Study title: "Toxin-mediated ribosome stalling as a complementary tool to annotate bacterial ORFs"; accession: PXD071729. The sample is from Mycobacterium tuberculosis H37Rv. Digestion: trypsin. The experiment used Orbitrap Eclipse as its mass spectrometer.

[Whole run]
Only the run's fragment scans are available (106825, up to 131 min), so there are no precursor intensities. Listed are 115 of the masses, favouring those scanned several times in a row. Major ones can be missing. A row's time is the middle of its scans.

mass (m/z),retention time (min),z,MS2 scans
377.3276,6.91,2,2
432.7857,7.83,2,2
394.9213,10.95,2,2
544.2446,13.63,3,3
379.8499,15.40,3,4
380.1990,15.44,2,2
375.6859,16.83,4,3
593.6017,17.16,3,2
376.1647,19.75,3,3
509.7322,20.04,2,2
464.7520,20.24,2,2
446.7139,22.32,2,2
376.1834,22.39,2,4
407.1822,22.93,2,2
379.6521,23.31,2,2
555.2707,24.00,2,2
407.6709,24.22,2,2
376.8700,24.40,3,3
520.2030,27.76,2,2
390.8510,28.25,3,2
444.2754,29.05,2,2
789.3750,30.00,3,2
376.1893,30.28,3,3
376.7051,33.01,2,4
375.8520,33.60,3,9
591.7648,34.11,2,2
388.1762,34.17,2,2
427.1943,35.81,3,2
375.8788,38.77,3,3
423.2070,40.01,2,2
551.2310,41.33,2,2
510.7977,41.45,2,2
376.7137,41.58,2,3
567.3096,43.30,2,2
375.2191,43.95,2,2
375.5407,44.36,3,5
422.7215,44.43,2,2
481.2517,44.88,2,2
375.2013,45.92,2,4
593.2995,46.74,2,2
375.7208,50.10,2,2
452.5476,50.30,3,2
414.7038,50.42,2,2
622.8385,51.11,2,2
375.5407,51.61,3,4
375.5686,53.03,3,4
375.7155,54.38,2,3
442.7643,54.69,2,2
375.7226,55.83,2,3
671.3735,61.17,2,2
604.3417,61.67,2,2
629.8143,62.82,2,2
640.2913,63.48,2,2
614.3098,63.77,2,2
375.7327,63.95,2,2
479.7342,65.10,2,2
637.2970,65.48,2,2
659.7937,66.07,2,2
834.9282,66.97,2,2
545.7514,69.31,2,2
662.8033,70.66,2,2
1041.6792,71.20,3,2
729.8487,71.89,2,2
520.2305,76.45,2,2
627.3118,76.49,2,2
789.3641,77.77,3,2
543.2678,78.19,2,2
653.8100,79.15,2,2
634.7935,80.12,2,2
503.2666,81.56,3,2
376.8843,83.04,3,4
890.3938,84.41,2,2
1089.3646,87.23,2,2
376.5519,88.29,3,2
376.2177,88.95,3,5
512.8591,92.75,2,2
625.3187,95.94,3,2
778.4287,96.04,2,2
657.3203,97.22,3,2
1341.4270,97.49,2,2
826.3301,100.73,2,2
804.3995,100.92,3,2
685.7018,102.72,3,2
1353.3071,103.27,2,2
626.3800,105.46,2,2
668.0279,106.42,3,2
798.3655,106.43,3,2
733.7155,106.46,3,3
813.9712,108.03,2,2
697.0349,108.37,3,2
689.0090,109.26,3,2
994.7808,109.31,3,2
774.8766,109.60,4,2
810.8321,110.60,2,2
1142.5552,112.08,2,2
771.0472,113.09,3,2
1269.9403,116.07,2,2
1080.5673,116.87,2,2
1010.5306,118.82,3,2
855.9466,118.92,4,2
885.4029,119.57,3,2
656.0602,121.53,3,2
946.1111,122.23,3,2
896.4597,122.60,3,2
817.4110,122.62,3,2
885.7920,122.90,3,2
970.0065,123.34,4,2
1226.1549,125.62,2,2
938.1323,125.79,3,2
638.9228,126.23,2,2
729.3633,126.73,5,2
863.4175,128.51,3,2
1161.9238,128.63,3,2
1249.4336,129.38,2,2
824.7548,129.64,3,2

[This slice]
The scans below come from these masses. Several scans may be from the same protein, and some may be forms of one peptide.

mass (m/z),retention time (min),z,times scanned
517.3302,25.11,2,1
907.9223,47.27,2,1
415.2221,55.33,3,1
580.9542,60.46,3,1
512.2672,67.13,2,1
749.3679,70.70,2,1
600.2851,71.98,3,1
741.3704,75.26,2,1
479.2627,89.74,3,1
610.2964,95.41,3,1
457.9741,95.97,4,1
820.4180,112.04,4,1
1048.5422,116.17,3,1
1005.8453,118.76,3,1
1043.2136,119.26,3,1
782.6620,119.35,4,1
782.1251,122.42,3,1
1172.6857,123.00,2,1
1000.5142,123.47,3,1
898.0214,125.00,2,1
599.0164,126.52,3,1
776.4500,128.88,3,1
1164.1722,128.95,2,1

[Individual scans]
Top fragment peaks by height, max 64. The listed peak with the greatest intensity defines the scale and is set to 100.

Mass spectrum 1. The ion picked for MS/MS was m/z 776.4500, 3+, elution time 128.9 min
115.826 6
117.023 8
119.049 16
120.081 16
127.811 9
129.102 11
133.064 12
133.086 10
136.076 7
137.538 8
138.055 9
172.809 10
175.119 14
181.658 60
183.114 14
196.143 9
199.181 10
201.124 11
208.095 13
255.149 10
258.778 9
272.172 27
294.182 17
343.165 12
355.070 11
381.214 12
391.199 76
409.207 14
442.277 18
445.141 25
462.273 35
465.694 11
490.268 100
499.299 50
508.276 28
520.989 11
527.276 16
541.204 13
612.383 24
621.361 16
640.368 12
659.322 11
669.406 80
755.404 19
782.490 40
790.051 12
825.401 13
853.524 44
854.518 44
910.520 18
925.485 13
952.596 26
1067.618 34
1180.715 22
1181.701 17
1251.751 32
Assignments:
m/z 175.119: y1 +R
m/z 272.172: y2 +P
m/z 442.277: y4 +GL
m/z 499.299: y5 +G
m/z 612.383: y6 +I
m/z 669.406: y7 +G
m/z 782.490: y8 +L
m/z 853.524: y9 +A
m/z 952.596: y10 +V
m/z 1067.618: y11 +D
m/z 1180.715: y12 +L
m/z 1251.751: y13 +A
m/z 409.207: b4
m/z 508.276: b5 +V
m/z 621.361: b6 +I
m/z 255.149: y2-NH3
m/z 391.199: b4-H2O
m/z 490.268: b5-H2O
m/z 294.182: a3
m/z 381.214: a4
m/z 183.114: internal IS-H2O
m/z 201.124: internal IS
First choice: [Gln->pyro-Glu]-QPISVIPTGSIALDVALGIGGLPR (99%)
From: Protein RecA (recA, P9WHJ3)

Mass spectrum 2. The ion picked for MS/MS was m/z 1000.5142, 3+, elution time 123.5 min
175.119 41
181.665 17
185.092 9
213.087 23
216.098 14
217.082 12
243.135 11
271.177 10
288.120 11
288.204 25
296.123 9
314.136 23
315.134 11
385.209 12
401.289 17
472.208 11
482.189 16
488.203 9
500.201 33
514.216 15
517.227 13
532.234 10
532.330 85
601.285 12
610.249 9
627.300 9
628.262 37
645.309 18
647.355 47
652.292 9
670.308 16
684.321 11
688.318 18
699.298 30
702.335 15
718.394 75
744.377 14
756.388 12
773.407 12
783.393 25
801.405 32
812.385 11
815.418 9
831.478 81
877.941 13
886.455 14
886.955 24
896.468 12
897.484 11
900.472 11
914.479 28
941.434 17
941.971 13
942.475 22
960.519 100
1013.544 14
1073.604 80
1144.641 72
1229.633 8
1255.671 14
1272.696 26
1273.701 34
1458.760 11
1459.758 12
Assignments:
m/z 175.119: y1 +R
m/z 288.204: y2 +I
m/z 401.289: y3 +L
m/z 532.330: y4 +M
m/z 647.355: y5 +D
m/z 718.394: y6 +A
m/z 831.478: y7 +I
m/z 960.519: y8 +E
m/z 1073.604: y9 +L
m/z 1144.641: y10 +A
m/z 1272.696: y11 +Q
m/z 1458.760: y13 +GE
m/z 886.455: y16²⁺ +PDT
m/z 385.209: b4
m/z 601.285: b6 +TD
m/z 688.318: b7 +S
m/z 801.405: b8 +L
m/z 914.479: b9 +L
m/z 1013.544: b10 +V
m/z 271.177: y2-NH3
m/z 1255.671: y11-NH3
m/z 877.941: y16-NH3²⁺
m/z 941.971: y17-NH3²⁺
m/z 670.308: b7-H2O
m/z 783.393: b8-H2O
m/z 896.468: b9-H2O
m/z 773.407: a8
m/z 185.092: internal PD-CO
m/z 213.087: internal PD
m/z 216.098: internal SQ
m/z 217.082: internal DT
m/z 243.135: internal LE
m/z 288.120: internal TGE
m/z 296.123: internal PDT-H2O
m/z 314.136: internal PDT
m/z 500.201: internal PDTGE
m/z 628.262: internal PDTGEQ
m/z 886.955: y16²⁺ isotope
m/z 942.475: y17-NH3²⁺ isotope
m/z 1273.701: y11 isotope
m/z 1459.758: y13 isotope
First choice: LGVDTDSLLVSQPDTGEQALEIADMLIR (99%)
From: Protein RecA (recA, P9WHJ3)

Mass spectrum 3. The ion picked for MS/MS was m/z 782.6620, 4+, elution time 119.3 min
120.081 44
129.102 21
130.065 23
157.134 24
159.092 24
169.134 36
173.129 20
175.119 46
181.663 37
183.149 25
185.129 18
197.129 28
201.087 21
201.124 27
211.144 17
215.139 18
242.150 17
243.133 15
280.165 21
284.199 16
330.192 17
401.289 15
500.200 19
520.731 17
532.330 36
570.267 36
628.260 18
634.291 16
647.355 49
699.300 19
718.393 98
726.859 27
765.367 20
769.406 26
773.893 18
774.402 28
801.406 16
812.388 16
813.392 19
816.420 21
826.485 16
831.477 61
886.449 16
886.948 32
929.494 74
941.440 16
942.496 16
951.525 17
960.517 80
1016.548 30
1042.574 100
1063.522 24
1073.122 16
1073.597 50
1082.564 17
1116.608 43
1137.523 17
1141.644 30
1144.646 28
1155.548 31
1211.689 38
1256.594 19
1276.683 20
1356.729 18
Compared with scan 2, this peptide measures about 128.10 Da heavier. Shared peaks include that scan's y4, y5, y6, y7, y8, y9, y10 and y16²⁺. Shifted by that mass: that scan's b7 to 816.420 (b8 here), b8 to 929.494 (b9 here), b9 to 1042.574 (b10 here), b10 to 1141.644 (b11 here).
Assignments:
m/z 175.119: y1 +R
m/z 401.289: y3 +LI
m/z 532.330: y4 +M
m/z 647.355: y5 +D
m/z 718.393: y6 +A
m/z 831.477: y7 +I
m/z 960.517: y8 +E
m/z 1073.597: y9 +L
m/z 1144.646: y10 +A
m/z 886.449: y16²⁺
m/z 816.420: b8
m/z 929.494: b9 +L
m/z 1042.574: b10 +L
m/z 1141.644: b11 +V
m/z 1356.729: b13 +SQ
m/z 942.496: y8-H2O
m/z 157.134: internal AL-CO
m/z 173.129: internal SL-CO
m/z 185.129: internal AL
m/z 201.124: internal SL
m/z 215.139: internal LE-CO
m/z 243.133: internal LE
m/z 500.200: internal PDTGE
m/z 628.260: internal PDTGEQ
m/z 886.948: y16²⁺ isotope
First choice: KLGVDTDSLLVSQPDTGEQALEIADMLIR (99%)
From: Protein RecA (recA, P9WHJ3)

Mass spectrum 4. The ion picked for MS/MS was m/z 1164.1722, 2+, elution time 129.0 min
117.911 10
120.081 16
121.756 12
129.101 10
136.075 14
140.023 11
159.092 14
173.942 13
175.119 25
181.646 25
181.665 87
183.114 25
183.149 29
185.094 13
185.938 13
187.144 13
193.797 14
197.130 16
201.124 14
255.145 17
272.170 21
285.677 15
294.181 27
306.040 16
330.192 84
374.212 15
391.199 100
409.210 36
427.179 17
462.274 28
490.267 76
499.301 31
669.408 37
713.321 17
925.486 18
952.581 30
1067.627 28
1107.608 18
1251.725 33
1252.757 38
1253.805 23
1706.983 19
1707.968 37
Same neutral mass as scan 1, in a different charge state and at about the same time. Recurring here: scan 1's b4, y1, y2, y5, y7, y10, y11 and y13.
Assignments:
m/z 175.119: y1 +R
m/z 272.170: y2 +P
m/z 499.301: y5 +GGL
m/z 669.408: y7 +GI
m/z 952.581: y10 +VAL
m/z 1067.627: y11 +D
m/z 1251.725: y13 +AL
m/z 1706.983: y18
m/z 409.210: b4
m/z 255.145: y2-NH3
m/z 391.199: b4-H2O
m/z 490.267: b5-H2O
m/z 294.181: a3
m/z 183.114: internal IS-H2O
m/z 201.124: internal IS
First choice: [Gln->pyro-Glu]-QPISVIPTGSIALDVALGIGGLPR (90%)
From: Protein RecA (recA, P9WHJ3)

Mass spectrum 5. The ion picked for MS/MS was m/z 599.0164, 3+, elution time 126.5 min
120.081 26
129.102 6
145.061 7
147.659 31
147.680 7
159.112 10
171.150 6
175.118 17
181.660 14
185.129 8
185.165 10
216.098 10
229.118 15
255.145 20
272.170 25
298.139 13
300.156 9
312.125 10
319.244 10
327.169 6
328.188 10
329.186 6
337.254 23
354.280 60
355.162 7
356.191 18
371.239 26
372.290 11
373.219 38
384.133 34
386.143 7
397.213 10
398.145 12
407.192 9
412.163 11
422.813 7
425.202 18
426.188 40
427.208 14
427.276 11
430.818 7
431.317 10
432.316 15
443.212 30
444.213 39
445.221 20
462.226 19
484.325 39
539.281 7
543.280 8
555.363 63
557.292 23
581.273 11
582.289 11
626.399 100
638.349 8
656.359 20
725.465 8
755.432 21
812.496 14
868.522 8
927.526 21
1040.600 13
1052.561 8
Assignments:
m/z 175.118: y1 +R
m/z 272.170: y2 +P
m/z 371.239: y3 +V
m/z 484.325: y4 +L
m/z 555.363: y5 +A
m/z 626.399: y6 +A
m/z 725.465: y7 +V
m/z 812.496: y8 +S
m/z 927.526: y9 +D
m/z 1040.600: y10 +I
m/z 145.061: b2 +SG
m/z 216.098: b3 +A
m/z 329.186: b4 +L
m/z 444.213: b5 +D
m/z 557.292: b6 +I
m/z 656.359: b7 +V
m/z 755.432: b8 +V
m/z 868.522: b9 +I
m/z 255.145: y2-NH3
m/z 539.281: b6-H2O
m/z 638.349: b7-H2O
m/z 1052.561: b11-H2O
m/z 185.129: internal AL
m/z 229.118: internal LD
m/z 300.156: internal ALD
m/z 328.188: internal DIV
First choice: SGALDIVVIDSVAALVPR (99%)
From: Protein RecA (recA, P9WHJ3)

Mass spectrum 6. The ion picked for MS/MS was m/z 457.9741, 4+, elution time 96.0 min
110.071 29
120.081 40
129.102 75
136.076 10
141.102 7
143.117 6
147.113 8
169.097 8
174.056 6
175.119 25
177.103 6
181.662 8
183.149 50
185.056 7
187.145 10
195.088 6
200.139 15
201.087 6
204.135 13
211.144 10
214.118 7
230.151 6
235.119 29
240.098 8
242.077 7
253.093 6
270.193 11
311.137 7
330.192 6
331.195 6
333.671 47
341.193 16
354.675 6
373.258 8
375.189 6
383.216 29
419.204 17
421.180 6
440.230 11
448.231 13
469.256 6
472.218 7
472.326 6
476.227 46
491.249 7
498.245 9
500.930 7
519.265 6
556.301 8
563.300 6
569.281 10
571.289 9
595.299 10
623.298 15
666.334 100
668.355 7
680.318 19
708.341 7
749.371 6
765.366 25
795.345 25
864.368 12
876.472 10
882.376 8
Assignments:
m/z 175.119: y1 +R
m/z 383.216: y3 +HA
m/z 498.245: y4 +D
m/z 569.281: y5 +A
m/z 666.334: y6 +P
m/z 333.671: y6²⁺
m/z 876.472: y8 +PI
m/z 419.204: b3 +RFD
m/z 476.227: b4 +G
m/z 623.298: b5 +F
m/z 680.318: b6 +G
m/z 795.345: b7 +D
m/z 882.376: b8 +S
m/z 864.368: b8-H2O
m/z 448.231: a4
m/z 595.299: a5
m/z 141.102: internal AP-CO
m/z 169.097: internal AP
m/z 183.149: internal PI-CO
m/z 211.144: internal PI
m/z 253.093: internal DH
m/z 110.071: imm(H)
m/z 120.081: imm(F)
First choice: RFDGFGDSAPIPADHAR (99%)
From: Protein RecA (recA, P9WHJ3)

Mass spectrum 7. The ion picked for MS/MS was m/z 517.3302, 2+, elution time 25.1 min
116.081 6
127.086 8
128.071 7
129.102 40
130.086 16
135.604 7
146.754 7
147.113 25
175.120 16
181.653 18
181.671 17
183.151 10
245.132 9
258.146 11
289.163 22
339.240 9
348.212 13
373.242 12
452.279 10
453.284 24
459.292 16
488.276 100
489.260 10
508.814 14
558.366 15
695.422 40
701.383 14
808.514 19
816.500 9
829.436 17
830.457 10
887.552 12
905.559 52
Assignments:
m/z 147.113: y1 +K
m/z 459.292: y5
m/z 558.366: y6 +V
m/z 695.422: y7 +H
m/z 348.212: y7²⁺
m/z 808.514: y8 +I
m/z 905.559: y9 +P
m/z 453.284: y9²⁺
m/z 339.240: b3 +KPI
m/z 373.242: b7²⁺
m/z 816.500: b8 +A
m/z 887.552: b9 +A
m/z 129.102: y1-H2O
m/z 130.086: y1-NH3
m/z 508.814: precursor-NH3²⁺
First choice: KPIHVVAAAK (99%)
From: Protein RecA (recA, P9WHJ3)

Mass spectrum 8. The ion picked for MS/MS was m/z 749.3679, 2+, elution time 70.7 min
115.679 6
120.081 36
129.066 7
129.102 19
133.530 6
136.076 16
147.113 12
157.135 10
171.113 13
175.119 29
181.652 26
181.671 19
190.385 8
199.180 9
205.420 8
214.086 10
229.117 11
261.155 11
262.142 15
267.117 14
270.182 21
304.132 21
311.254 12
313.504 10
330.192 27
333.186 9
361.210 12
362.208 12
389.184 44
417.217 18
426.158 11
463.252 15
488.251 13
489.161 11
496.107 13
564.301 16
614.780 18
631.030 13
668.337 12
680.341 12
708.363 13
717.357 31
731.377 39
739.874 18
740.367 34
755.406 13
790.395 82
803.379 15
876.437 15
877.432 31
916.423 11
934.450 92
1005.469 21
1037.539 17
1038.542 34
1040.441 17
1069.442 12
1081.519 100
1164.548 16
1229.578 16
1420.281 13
Assignments:
m/z 147.113: y1 +K
m/z 261.155: y3 +GG
m/z 362.208: y4 +T
m/z 463.252: y5 +T
m/z 564.301: y6 +T
m/z 790.395: y8 +PE
m/z 877.432: y9 +S
m/z 1081.519: y11 +FG
m/z 614.780: y12²⁺ +M[Oxidation]
m/z 171.113: b2 +IG
m/z 270.182: b3 +V
m/z 417.217: b4 +M[Oxidation]
m/z 129.102: y1-H2O
m/z 1164.548: y12-CH4SO
m/z 916.423: b9-H2O
m/z 740.367: precursor-H2O²⁺
m/z 304.132: internal GVM[Oxidation]
m/z 389.184: internal FGSP
m/z 120.081: imm(F)
First choice: IGVM[Oxidation]FGSPETTTGGK (99%)
From: Protein RecA (recA, P9WHJ3)

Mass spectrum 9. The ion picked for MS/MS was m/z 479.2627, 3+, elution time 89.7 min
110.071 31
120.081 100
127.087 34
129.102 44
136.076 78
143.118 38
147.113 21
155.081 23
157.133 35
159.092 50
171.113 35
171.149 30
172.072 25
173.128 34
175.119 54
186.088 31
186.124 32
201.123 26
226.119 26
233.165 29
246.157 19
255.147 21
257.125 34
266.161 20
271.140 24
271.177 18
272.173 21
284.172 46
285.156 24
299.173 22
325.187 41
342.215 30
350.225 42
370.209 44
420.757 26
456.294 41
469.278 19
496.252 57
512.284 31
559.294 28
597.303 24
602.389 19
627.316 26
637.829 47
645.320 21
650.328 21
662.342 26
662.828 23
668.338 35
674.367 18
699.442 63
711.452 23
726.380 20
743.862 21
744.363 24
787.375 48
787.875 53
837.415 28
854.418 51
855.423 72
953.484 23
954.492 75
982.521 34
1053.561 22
Assignments:
m/z 147.113: y1 +K
m/z 284.172: y2 +H
m/z 496.252: y4 +PD
m/z 597.303: y5 +T
m/z 668.338: y6 +A
m/z 854.418: y7 +W
m/z 953.484: y8 +V
m/z 299.173: b4
m/z 370.209: b5 +A
m/z 129.102: y1-H2O
m/z 266.161: y2-H2O
m/z 650.328: y6-H2O
m/z 157.133: a2
m/z 271.177: a4
m/z 342.215: a5
m/z 186.088: internal AGG
m/z 257.125: internal AGGA
m/z 110.071: imm(H)
m/z 159.092: imm(W)
First choice: IAGGAIVWATPDHK (98%)
From: Protein RecA (recA, P9WHJ3)
Looks chimeric with: LGNVVVEVDHLDK (3+, m/z 479.60): b2 171.113, b3 285.156, y4 512.284, y5 627.316, y6 726.380, y7 855.423, y8 954.492, y9 1053.561

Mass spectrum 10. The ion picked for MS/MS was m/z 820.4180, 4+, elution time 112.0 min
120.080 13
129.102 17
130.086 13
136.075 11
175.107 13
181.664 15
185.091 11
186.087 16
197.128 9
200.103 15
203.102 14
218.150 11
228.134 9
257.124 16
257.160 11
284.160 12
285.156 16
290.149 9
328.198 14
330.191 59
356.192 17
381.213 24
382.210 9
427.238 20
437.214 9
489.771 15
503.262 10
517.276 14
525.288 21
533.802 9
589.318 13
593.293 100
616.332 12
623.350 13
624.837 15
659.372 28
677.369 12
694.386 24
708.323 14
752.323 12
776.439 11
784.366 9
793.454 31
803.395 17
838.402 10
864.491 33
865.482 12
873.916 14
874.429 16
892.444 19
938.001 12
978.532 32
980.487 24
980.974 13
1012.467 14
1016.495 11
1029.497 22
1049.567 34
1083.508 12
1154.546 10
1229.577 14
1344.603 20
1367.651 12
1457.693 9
Assignments:
m/z 218.150: y2 +AK
m/z 381.213: y3 +Y
m/z 593.293: y5 +PD
m/z 708.323: y6 +D
m/z 892.444: y8 +AL
m/z 1029.497: y9 +H
m/z 1229.577: y11 +AE
m/z 1344.603: y12 +D
m/z 1457.693: y13 +I
m/z 838.402: y15²⁺ +AF
m/z 873.916: y16²⁺ +A
m/z 203.102: b2 +TT
m/z 623.350: b6
m/z 694.386: b7 +A
m/z 793.454: b8 +V
m/z 864.491: b9 +A
m/z 978.532: b10 +N
m/z 489.771: b10²⁺
m/z 1049.567: b11 +A
m/z 525.288: b11²⁺
m/z 589.318: b12²⁺ +Q
m/z 624.837: b13²⁺ +A
m/z 129.102: y1-H2O
m/z 130.086: y1-NH3
m/z 803.395: y7-H2O
m/z 874.429: y8-H2O
m/z 1012.467: y9-NH3
m/z 185.091: b2-H2O
m/z 284.160: b3-H2O
m/z 175.107: a2
m/z 186.087: internal AN
m/z 200.103: internal AQ
m/z 228.134: internal GVA
m/z 257.124: internal ANA
m/z 285.156: internal VAN
m/z 290.149: internal AAF
m/z 356.192: internal AVAN
m/z 437.214: internal HALD
m/z 120.080: imm(F)
m/z 136.075: imm(Y)
First choice: TTVALHAVANAQAAGGVAAFIDAEHALDPDYAK (99%)
From: Protein RecA (recA, P9WHJ3)

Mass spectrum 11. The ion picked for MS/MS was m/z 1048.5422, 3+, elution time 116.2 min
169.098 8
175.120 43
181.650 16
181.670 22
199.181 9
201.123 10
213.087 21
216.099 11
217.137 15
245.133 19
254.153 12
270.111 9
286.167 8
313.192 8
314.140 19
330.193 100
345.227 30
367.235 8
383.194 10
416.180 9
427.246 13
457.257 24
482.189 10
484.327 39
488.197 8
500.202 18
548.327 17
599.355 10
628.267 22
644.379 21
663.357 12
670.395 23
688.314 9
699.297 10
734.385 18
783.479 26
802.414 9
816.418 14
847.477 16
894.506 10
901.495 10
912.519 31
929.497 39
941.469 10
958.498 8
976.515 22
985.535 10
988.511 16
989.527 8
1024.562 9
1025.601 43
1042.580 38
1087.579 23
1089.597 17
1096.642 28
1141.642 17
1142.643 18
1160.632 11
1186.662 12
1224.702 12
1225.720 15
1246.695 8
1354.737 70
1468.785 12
Compared with scan 3, this peptide measures about 15.99 Da heavier. Recurring here: that scan's b8, b9, b10, b11 and y1. Shifted by that mass: scan 3's y4 to 548.327, y5 to 663.357, y6 to 734.385, y7 to 847.477, y8 to 976.515.
Assignments:
m/z 175.120: y1 +R
m/z 548.327: y4 +M[Oxidation]LI
m/z 663.357: y5 +D
m/z 734.385: y6 +A
m/z 847.477: y7 +I
m/z 976.515: y8 +E
m/z 1089.597: y9 +L
m/z 1160.632: y10 +A
m/z 816.418: b8
m/z 929.497: b9 +L
m/z 1042.580: b10 +L
m/z 1141.642: b11 +V
m/z 484.327: y4-CH4SO
m/z 599.355: y5-CH4SO
m/z 670.395: y6-CH4SO
m/z 783.479: y7-CH4SO
m/z 912.519: y8-CH4SO
m/z 958.498: y8-H2O
m/z 1025.601: y9-CH4SO
m/z 1096.642: y10-CH4SO
m/z 1142.643: y10-H2O
m/z 1224.702: y11-CH4SO
m/z 1024.562: b10-H2O
m/z 416.180: internal TGEQ
m/z 500.202: internal PDTGE
First choice: KLGVDTDSLLVSQPDTGEQALEIADM[Oxidation]LIR (90%)
From: Protein RecA (recA, P9WHJ3)

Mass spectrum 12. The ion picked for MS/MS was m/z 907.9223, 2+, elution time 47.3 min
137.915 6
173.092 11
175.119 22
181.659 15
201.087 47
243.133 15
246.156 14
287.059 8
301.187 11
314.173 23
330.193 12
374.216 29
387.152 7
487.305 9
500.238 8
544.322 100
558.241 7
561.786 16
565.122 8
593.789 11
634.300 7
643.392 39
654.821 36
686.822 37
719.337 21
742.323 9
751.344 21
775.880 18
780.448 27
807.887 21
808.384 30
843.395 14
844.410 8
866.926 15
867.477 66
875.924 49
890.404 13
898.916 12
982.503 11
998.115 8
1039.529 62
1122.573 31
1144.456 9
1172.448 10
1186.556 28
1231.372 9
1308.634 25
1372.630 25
Assignments:
m/z 175.119: y1 +R
m/z 246.156: y2 +A
m/z 374.216: y3 +Q
m/z 487.305: y4 +L
m/z 544.322: y5 +G
m/z 643.392: y6 +V
m/z 780.448: y7 +H
m/z 867.477: y8 +S
m/z 982.503: y9 +D
m/z 1039.529: y10 +G
m/z 1186.556: y11 +M[Oxidation]
m/z 593.789: y11²⁺
m/z 1372.630: y13 +GE
m/z 686.822: y13²⁺
m/z 751.344: y14²⁺ +E
m/z 807.887: y15²⁺ +L
m/z 201.087: b2 +AE
m/z 314.173: b3 +L
m/z 500.238: b5 +EG
m/z 1172.448: b11
m/z 1122.573: y11-CH4SO
m/z 561.786: y11-CH4SO²⁺
m/z 1308.634: y13-CH4SO
m/z 654.821: y13-CH4SO²⁺
m/z 719.337: y14-CH4SO²⁺
m/z 742.323: y14-H2O²⁺
m/z 775.880: y15-CH4SO²⁺
m/z 173.092: a2
m/z 1144.456: a11
m/z 875.924: precursor-CH4SO²⁺
m/z 898.916: precursor-H2O²⁺
m/z 243.133: internal EL
m/z 808.384: y15²⁺ isotope
First choice: AELEGEM[Oxidation]GDSHVGLQAR (99%)
From: Protein RecA (recA, P9WHJ3)

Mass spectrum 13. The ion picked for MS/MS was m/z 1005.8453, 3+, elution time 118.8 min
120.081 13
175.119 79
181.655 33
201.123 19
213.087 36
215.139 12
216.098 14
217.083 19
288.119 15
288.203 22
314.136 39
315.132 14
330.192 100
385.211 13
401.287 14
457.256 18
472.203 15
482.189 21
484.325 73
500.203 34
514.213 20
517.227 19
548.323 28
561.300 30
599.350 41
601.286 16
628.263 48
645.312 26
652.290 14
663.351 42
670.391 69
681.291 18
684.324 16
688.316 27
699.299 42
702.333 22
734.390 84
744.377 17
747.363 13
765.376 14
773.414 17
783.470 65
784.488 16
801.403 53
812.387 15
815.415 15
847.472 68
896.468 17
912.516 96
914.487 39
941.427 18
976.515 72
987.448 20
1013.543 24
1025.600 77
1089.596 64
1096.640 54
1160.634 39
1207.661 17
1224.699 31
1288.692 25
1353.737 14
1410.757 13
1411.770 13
Relative to scan 2, this peptide measures about 15.99 Da heavier. Recurring here: that scan's b6, b7, b8, b9, b10, y1, y2 and y3. Shifted by that mass: that scan's y4 to 548.323, y5 to 663.351, y6 to 734.390, y7 to 847.472, y8 to 976.515.
Assignments:
m/z 175.119: y1 +R
m/z 288.203: y2 +I
m/z 401.287: y3 +L
m/z 548.323: y4 +M[Oxidation]
m/z 663.351: y5 +D
m/z 734.390: y6 +A
m/z 847.472: y7 +I
m/z 976.515: y8 +E
m/z 1089.596: y9 +L
m/z 1160.634: y10 +A
m/z 1288.692: y11 +Q
m/z 385.211: b4
m/z 601.286: b6 +TD
m/z 688.316: b7 +S
m/z 801.403: b8 +L
m/z 914.487: b9 +L
m/z 1013.543: b10 +V
m/z 484.325: y4-CH4SO
m/z 599.350: y5-CH4SO
m/z 670.391: y6-CH4SO
m/z 783.470: y7-CH4SO
m/z 912.516: y8-CH4SO
m/z 1025.600: y9-CH4SO
m/z 1096.640: y10-CH4SO
m/z 1224.699: y11-CH4SO
m/z 1353.737: y12-CH4SO
m/z 1410.757: y13-CH4SO
m/z 896.468: b9-H2O
m/z 288.119: internal TGE
m/z 314.136: internal PDT
m/z 315.132: internal GEQ
m/z 500.203: internal PDTGE
m/z 628.263: internal PDTGEQ
m/z 1411.770: y13-CH4SO isotope
First choice: LGVDTDSLLVSQPDTGEQALEIADM[Oxidation]LIR (99%)
From: Protein RecA (recA, P9WHJ3)

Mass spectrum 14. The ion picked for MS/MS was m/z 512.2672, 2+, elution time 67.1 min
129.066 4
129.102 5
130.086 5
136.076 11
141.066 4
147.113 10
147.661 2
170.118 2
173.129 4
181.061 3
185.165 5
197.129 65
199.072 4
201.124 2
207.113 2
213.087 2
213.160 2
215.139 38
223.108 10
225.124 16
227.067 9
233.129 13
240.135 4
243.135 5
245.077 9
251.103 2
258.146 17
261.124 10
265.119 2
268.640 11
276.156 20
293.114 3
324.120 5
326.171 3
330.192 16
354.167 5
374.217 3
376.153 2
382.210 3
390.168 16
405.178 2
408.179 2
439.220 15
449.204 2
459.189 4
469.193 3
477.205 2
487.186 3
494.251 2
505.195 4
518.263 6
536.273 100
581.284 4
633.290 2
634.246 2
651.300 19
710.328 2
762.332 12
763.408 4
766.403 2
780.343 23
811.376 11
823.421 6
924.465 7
Assignments:
m/z 581.284: y4
m/z 710.328: y5 +E
m/z 811.376: y6 +T
m/z 924.465: y7 +L
m/z 213.160: b2 +VL
m/z 185.165: a2
m/z 136.076: imm(Y)
First choice: VLTEYGWR (80%); or none of these (20%)
From: Protein RecA (recA, P9WHJ3), if the peptide is right

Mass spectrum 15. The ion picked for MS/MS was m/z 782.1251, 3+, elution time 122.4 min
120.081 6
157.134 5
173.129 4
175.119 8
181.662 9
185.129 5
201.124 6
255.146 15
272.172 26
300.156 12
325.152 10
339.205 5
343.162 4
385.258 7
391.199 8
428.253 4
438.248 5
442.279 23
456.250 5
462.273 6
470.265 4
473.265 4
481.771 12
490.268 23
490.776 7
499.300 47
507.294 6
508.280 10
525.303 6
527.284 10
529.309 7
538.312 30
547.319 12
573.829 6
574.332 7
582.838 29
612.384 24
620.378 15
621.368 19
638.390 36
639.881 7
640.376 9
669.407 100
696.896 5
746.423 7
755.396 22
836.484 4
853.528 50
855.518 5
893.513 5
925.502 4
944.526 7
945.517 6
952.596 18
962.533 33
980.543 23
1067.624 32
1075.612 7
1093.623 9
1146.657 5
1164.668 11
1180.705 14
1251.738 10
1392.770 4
Relative to scan 4, the neutral mass is about 17.02 Da heavier. The peaks in common include scan 4's y1, y2, y5, y7, y10, y11 and y13.
Assignments:
m/z 175.119: y1 +R
m/z 272.172: y2 +P
m/z 385.258: y3 +L
m/z 442.279: y4 +G
m/z 499.300: y5 +G
m/z 612.384: y6 +I
m/z 669.407: y7 +G
m/z 853.528: y9 +AL
m/z 952.596: y10 +V
m/z 1067.624: y11 +D
m/z 1180.705: y12 +L
m/z 1251.738: y13 +A
m/z 339.205: b3 +QPI
m/z 525.303: b5 +SV
m/z 638.390: b6 +I
m/z 836.484: b8 +PT
m/z 893.513: b9 +G
m/z 980.543: b10 +S
m/z 1093.623: b11 +I
m/z 1164.668: b12 +A
m/z 1392.770: b14 +LD
m/z 255.146: y2-NH3
m/z 507.294: b5-H2O
m/z 508.280: b5-NH3
m/z 620.378: b6-H2O
m/z 621.368: b6-NH3
m/z 962.533: b10-H2O
m/z 1075.612: b11-H2O
m/z 1146.657: b12-H2O
m/z 157.134: internal IA-CO
m/z 173.129: internal IS-CO
m/z 185.129: internal IA
m/z 201.124: internal IS
m/z 300.156: internal ALD
m/z 343.162: internal PTGS
m/z 456.250: internal PTGSI
m/z 527.284: internal PTGSIA
First choice: QPISVIPTGSIALDVALGIGGLPR (98%)
From: Protein RecA (recA, P9WHJ3)

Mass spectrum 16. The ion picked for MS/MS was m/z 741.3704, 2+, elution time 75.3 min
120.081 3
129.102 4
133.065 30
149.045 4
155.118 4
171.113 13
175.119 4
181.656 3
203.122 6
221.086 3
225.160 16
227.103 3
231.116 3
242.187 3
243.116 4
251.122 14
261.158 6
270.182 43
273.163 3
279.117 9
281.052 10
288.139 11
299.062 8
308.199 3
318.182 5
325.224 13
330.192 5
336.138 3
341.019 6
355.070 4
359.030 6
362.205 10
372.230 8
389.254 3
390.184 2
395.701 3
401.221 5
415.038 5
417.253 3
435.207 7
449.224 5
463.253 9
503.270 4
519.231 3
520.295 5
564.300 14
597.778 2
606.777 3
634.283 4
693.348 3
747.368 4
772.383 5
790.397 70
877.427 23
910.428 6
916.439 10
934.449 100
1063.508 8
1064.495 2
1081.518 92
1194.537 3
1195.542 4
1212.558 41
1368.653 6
Against scan 8, this peptide measures about 15.99 Da lighter. Recurring here: that scan's b3, y3, y4, y5, y6, y8, y9 and y11. Shifted by that mass: scan 8's b4 to 401.221.
Assignments:
m/z 261.158: y3 +GGK
m/z 362.205: y4 +T
m/z 463.253: y5 +T
m/z 564.300: y6 +T
m/z 693.348: y7 +E
m/z 790.397: y8 +P
m/z 395.701: y8²⁺
m/z 877.427: y9 +S
m/z 934.449: y10 +G
m/z 1081.518: y11 +F
m/z 1212.558: y12 +M
m/z 1368.653: y14 +GV
m/z 171.113: b2 +IG
m/z 270.182: b3 +V
m/z 401.221: b4 +M
m/z 129.102: y1-H2O
m/z 772.383: y8-H2O
m/z 916.439: y10-H2O
m/z 1063.508: y11-H2O
m/z 1064.495: y11-NH3
m/z 1195.542: y12-NH3
m/z 597.778: y12-H2O²⁺
m/z 242.187: a3
m/z 203.122: internal VM-CO
m/z 227.103: internal PE
m/z 231.116: internal VM
m/z 251.122: internal MF-CO
m/z 279.117: internal MF
m/z 288.139: internal GVM
m/z 336.138: internal MFG
m/z 435.207: internal GVMF
m/z 120.081: imm(F)
First choice: IGVMFGSPETTTGGK (99%)
From: Protein RecA (recA, P9WHJ3)

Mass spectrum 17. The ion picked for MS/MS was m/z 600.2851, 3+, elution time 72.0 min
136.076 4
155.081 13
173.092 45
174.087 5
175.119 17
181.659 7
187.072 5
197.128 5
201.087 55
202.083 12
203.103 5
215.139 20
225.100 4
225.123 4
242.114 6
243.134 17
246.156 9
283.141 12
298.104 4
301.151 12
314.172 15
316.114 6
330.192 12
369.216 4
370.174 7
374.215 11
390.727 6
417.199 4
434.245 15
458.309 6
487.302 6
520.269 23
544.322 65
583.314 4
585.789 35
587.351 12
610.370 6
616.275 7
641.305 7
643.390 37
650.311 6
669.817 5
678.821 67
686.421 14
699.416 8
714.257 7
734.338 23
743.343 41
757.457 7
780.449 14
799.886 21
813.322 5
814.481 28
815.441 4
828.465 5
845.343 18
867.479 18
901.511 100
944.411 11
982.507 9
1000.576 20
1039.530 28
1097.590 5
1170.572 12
Against scan 12, this peptide measures about 16.00 Da lighter. The peaks in common include scan 12's y3, y4, y5, y6, y7, y8, y9 and y10. Moved by the same mass, divided by the ion's charge: that scan's y11 to 1170.572, y11²⁺ to 585.789, y13²⁺ to 678.821, y14²⁺ to 743.343, y15²⁺ to 799.886.
Assignments:
m/z 175.119: y1 +R
m/z 246.156: y2 +A
m/z 374.215: y3 +Q
m/z 487.302: y4 +L
m/z 544.322: y5 +G
m/z 643.390: y6 +V
m/z 780.449: y7 +H
m/z 390.727: y7²⁺
m/z 867.479: y8 +S
m/z 434.245: y8²⁺
m/z 982.507: y9 +D
m/z 1039.530: y10 +G
m/z 520.269: y10²⁺
m/z 1170.572: y11 +M
m/z 585.789: y11²⁺
m/z 650.311: y12²⁺ +E
m/z 678.821: y13²⁺ +G
m/z 743.343: y14²⁺ +E
m/z 799.886: y15²⁺ +L
m/z 201.087: b2 +AE
m/z 314.172: b3 +L
m/z 641.305: y12-H2O²⁺
m/z 669.817: y13-H2O²⁺
m/z 734.338: y14-H2O²⁺
m/z 173.092: a2
m/z 187.072: internal EG
m/z 215.139: internal EL-CO
m/z 225.100: internal SH
m/z 225.123: internal EL-H2O
m/z 243.134: internal EL
m/z 298.104: internal EGE-H2O
m/z 316.114: internal EGE
First choice: AELEGEMGDSHVGLQAR (99%)
From: Protein RecA (recA, P9WHJ3)

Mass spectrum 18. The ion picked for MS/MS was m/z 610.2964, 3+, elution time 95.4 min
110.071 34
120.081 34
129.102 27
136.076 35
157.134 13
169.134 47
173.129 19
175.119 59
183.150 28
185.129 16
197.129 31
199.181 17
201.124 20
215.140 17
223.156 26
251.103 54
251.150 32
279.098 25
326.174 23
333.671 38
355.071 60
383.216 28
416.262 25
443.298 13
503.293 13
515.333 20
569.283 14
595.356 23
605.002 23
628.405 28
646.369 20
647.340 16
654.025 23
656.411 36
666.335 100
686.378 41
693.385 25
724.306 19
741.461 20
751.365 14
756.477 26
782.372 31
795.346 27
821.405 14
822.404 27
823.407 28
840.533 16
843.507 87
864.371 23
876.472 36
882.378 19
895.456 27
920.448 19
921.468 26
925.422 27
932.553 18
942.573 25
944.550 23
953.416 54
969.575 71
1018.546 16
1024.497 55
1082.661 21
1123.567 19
Same neutral mass as scan 6, in a different charge state. Recurring here: scan 6's b7, b8, y1, y3, y5, y6, y6²⁺ and y8.
Assignments:
m/z 175.119: y1 +R
m/z 383.216: y3 +HA
m/z 569.283: y5 +AD
m/z 666.335: y6 +P
m/z 333.671: y6²⁺
m/z 876.472: y8 +PI
m/z 795.346: b7
m/z 882.378: b8 +S
m/z 953.416: b9 +A
m/z 864.371: b8-H2O
m/z 925.422: a9
m/z 110.071: imm(H)
m/z 120.081: imm(F)
First choice: RFDGFGDSAPIPADHAR (90%)
From: Protein RecA (recA, P9WHJ3)
Looks chimeric with: HLEVIALTPAR (2+, m/z 610.36): b2 251.150, y7 741.461, y8 840.533, y9 969.575, y10 1082.661

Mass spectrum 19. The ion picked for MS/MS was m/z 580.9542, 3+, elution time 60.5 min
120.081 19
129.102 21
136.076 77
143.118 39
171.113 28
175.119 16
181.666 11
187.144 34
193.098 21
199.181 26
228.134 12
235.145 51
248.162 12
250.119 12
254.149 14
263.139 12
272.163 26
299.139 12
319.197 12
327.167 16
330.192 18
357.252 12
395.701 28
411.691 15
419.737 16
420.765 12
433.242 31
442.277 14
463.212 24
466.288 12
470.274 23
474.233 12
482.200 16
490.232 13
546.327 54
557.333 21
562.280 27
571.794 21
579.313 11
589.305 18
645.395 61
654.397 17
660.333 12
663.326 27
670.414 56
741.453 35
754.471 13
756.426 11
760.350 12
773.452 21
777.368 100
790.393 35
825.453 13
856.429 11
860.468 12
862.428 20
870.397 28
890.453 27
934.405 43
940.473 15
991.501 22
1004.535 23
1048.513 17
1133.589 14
Against scan 16, the neutral mass is about 259.11 Da heavier. Recurring here: that scan's y8 and y8²⁺. Moved by the same mass: scan 16's b4 to 660.333 (b6 here).
Assignments:
m/z 790.393: y8
m/z 395.701: y8²⁺
m/z 660.333: b6
m/z 1048.513: b10
m/z 129.102: y1-H2O
m/z 760.350: b15-H2O²⁺
m/z 120.081: imm(F)
First choice: DKIGVM[Oxidation]FGSPETTTGGK (60%); or none of these (40%)
From: Protein RecA (recA, P9WHJ3), if the peptide is right
Looks chimeric with: VYSGTVESGSQVINATK (3+, m/z 580.63): y2 248.162, b2 263.139, y3 319.197, y4 433.242, y5 546.327, y6 645.395, y7 773.452, y10 1004.535

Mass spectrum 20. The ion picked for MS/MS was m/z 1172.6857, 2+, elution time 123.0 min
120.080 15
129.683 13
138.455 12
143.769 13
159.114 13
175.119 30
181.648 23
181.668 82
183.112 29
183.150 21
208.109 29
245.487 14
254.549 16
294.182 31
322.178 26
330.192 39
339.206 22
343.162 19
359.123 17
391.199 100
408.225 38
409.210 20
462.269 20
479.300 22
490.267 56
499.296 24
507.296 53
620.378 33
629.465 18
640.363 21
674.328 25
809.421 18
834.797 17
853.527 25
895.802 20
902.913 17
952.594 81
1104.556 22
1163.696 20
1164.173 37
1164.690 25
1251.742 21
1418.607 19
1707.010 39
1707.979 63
Same neutral mass as scan 15, in a different charge state. Shared peaks include scan 15's b3, y1, y5, y9, y10 and y13.
Assignments:
m/z 175.119: y1 +R
m/z 499.296: y5
m/z 853.527: y9
m/z 952.594: y10 +V
m/z 1251.742: y13 +ALD
m/z 339.206: b3 +QPI
m/z 208.109: b2-H2O
m/z 322.178: b3-NH3
m/z 408.225: b4-H2O
m/z 409.210: b4-NH3
m/z 507.296: b5-H2O
m/z 620.378: b6-H2O
m/z 1164.173: precursor-NH3²⁺
m/z 343.162: internal PTGS
First choice: QPISVIPTGSIALDVALGIGGLPR (90%)
From: Protein RecA (recA, P9WHJ3)

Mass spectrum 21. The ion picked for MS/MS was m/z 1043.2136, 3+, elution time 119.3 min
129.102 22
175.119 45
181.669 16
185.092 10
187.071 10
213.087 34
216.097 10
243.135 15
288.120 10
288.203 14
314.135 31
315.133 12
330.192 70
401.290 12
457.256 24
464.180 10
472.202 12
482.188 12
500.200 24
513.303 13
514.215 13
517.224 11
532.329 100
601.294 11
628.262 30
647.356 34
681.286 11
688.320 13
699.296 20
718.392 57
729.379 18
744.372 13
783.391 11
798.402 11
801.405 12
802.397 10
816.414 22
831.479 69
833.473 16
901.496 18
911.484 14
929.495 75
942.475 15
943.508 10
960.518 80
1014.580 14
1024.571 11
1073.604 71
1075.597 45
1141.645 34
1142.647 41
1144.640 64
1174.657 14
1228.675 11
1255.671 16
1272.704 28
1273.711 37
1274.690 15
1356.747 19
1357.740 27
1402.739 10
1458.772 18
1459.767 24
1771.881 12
Same neutral mass as scan 3, in a different charge state and at about the same time. Shared peaks include scan 3's y3, y4, y5, y6, y7, y8, y9 and y10.
Assignments:
m/z 175.119: y1 +R
m/z 288.203: y2 +I
m/z 401.290: y3 +L
m/z 532.329: y4 +M
m/z 647.356: y5 +D
m/z 718.392: y6 +A
m/z 831.479: y7 +I
m/z 960.518: y8 +E
m/z 1073.604: y9 +L
m/z 1144.640: y10 +A
m/z 1272.704: y11 +Q
m/z 1458.772: y13 +GE
m/z 1771.881: y16 +PDT
m/z 513.303: b5
m/z 729.379: b7 +TD
m/z 816.414: b8 +S
m/z 929.495: b9 +L
m/z 1141.645: b11 +LV
m/z 1228.675: b12 +S
m/z 1356.747: b13 +Q
m/z 1255.671: y11-NH3
m/z 798.402: b8-H2O
m/z 911.484: b9-H2O
m/z 1024.571: b10-H2O
m/z 901.496: a9
m/z 185.092: internal PD-CO
m/z 187.071: internal GE
m/z 213.087: internal PD
m/z 216.097: internal SQ
m/z 243.135: internal LE
m/z 288.120: internal TGE
m/z 314.135: internal PDT
m/z 315.133: internal GEQ
m/z 500.200: internal PDTGE
m/z 628.262: internal PDTGEQ
m/z 1142.647: b11 isotope
m/z 1273.711: y11 isotope
m/z 1357.740: b13 isotope
m/z 1459.767: y13 isotope
First choice: KLGVDTDSLLVSQPDTGEQALEIADMLIR (99%)
From: Protein RecA (recA, P9WHJ3)

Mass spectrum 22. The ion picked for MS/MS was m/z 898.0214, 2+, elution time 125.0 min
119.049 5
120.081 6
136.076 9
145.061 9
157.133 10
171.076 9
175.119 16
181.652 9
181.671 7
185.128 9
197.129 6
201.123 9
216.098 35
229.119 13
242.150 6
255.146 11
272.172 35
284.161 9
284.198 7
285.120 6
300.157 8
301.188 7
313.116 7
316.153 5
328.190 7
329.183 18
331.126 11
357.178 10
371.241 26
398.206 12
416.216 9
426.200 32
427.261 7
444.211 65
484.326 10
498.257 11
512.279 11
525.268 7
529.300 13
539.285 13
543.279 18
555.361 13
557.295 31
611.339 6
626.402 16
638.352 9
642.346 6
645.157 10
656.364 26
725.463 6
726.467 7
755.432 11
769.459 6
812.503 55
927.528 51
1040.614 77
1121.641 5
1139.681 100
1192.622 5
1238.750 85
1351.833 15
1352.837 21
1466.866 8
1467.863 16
Same neutral mass as scan 5, at another charge, but 2 min earlier. Recurring here: that scan's y3, y4, y5, y6, y7, y8, y9 and y10.
Assignments:
m/z 175.119: y1 +R
m/z 272.172: y2 +P
m/z 371.241: y3 +V
m/z 484.326: y4 +L
m/z 555.361: y5 +A
m/z 626.402: y6 +A
m/z 725.463: y7 +V
m/z 812.503: y8 +S
m/z 927.528: y9 +D
m/z 1040.614: y10 +I
m/z 1139.681: y11 +V
m/z 1238.750: y12 +V
m/z 1351.833: y13 +I
m/z 1466.866: y14 +D
m/z 145.061: b2 +SG
m/z 216.098: b3 +A
m/z 329.183: b4 +L
m/z 444.211: b5 +D
m/z 557.295: b6 +I
m/z 656.364: b7 +V
m/z 755.432: b8 +V
m/z 255.146: y2-NH3
m/z 426.200: b5-H2O
m/z 539.285: b6-H2O
m/z 638.352: b7-H2O
m/z 301.188: a4
m/z 416.216: a5
m/z 529.300: a6
m/z 157.133: internal AL-CO
m/z 185.128: internal AL
m/z 197.129: internal VP
m/z 201.123: internal LD-CO
m/z 229.119: internal LD
m/z 242.150: internal GAL
m/z 284.198: internal ALV
m/z 300.157: internal ALD
m/z 316.153: internal IDS
m/z 328.190: internal DIV
m/z 357.178: internal GALD
m/z 1352.837: y13 isotope
First choice: SGALDIVVIDSVAALVPR (99%)
From: Protein RecA (recA, P9WHJ3)

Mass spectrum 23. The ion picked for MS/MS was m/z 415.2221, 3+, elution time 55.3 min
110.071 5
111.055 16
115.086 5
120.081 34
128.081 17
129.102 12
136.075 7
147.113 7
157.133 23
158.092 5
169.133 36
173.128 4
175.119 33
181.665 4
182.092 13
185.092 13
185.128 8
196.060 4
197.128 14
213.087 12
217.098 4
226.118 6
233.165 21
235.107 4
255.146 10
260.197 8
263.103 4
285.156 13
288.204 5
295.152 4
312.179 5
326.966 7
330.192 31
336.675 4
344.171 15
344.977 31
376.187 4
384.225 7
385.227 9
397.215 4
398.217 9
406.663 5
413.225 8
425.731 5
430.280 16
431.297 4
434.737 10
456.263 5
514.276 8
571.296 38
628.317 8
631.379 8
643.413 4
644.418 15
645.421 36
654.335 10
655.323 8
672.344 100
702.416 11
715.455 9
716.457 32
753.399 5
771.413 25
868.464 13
Assignments:
m/z 175.119: y1 +R
m/z 312.179: y2 +H
m/z 413.225: y3 +T
m/z 514.276: y4 +T
m/z 571.296: y5 +G
m/z 672.344: y6 +T
m/z 336.675: y6²⁺
m/z 771.413: y7 +V
m/z 868.464: y8 +P
m/z 434.737: y8²⁺
m/z 376.187: b3 +IFD
m/z 158.092: y1-NH3
m/z 295.152: y2-NH3
m/z 654.335: y6-H2O
m/z 655.323: y6-NH3
m/z 753.399: y7-H2O
m/z 425.731: y8-H2O²⁺
m/z 233.165: a2
m/z 169.133: internal PV-CO
m/z 185.092: internal DP-CO
m/z 197.128: internal PV
m/z 213.087: internal DP
m/z 235.107: internal FD-CO
m/z 263.103: internal FD
m/z 110.071: imm(H)
m/z 120.081: imm(F)
First choice: IFDPVTGTTHR (90%)
From: Protein RecA (recA, P9WHJ3)

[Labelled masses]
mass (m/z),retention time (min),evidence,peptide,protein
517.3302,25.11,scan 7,KPIHVVAAAK,recA
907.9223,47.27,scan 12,AELEGEM[Oxidation]GDSHVGLQAR,recA
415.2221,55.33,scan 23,IFDPVTGTTHR,recA
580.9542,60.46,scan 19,DKIGVM[Oxidation]FGSPETTTGGK (uncertain),"recA, if the peptide is right"
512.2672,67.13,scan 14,VLTEYGWR (uncertain),"recA, if the peptide is right"
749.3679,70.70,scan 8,IGVM[Oxidation]FGSPETTTGGK,recA
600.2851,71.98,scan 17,AELEGEMGDSHVGLQAR,recA
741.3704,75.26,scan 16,IGVMFGSPETTTGGK,recA
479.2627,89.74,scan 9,IAGGAIVWATPDHK,recA
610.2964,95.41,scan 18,RFDGFGDSAPIPADHAR,recA
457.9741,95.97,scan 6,RFDGFGDSAPIPADHAR,recA
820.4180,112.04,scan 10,TTVALHAVANAQAAGGVAAFIDAEHALDPDYAK,recA
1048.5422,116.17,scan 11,KLGVDTDSLLVSQPDTGEQALEIADM[Oxidation]LIR,recA
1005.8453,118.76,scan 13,LGVDTDSLLVSQPDTGEQALEIADM[Oxidation]LIR,recA
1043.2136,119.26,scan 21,KLGVDTDSLLVSQPDTGEQALEIADMLIR,recA
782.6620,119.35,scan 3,KLGVDTDSLLVSQPDTGEQALEIADMLIR,recA
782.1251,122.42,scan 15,QPISVIPTGSIALDVALGIGGLPR,recA
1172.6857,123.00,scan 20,QPISVIPTGSIALDVALGIGGLPR,recA
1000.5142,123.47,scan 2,LGVDTDSLLVSQPDTGEQALEIADMLIR,recA
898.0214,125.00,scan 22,SGALDIVVIDSVAALVPR,recA
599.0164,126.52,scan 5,SGALDIVVIDSVAALVPR,recA
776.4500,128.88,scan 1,[Gln->pyro-Glu]-QPISVIPTGSIALDVALGIGGLPR,recA
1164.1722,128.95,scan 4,[Gln->pyro-Glu]-QPISVIPTGSIALDVALGIGGLPR,recA

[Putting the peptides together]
- Scans 1, 2, 3, 4, 5, 6, 7, 8, 9, 10, 11, 12, 13, 15, 16, 17, 18, 20, 21, 22 and 23: 11 peptides of Protein RecA (recA, P9WHJ3). These scans cover residues 36-59, 74-170, 200-214, 259-269, 278-287, 312-325 and 349-365 of its 790 residues. Scans 14 and 19 may belong here too.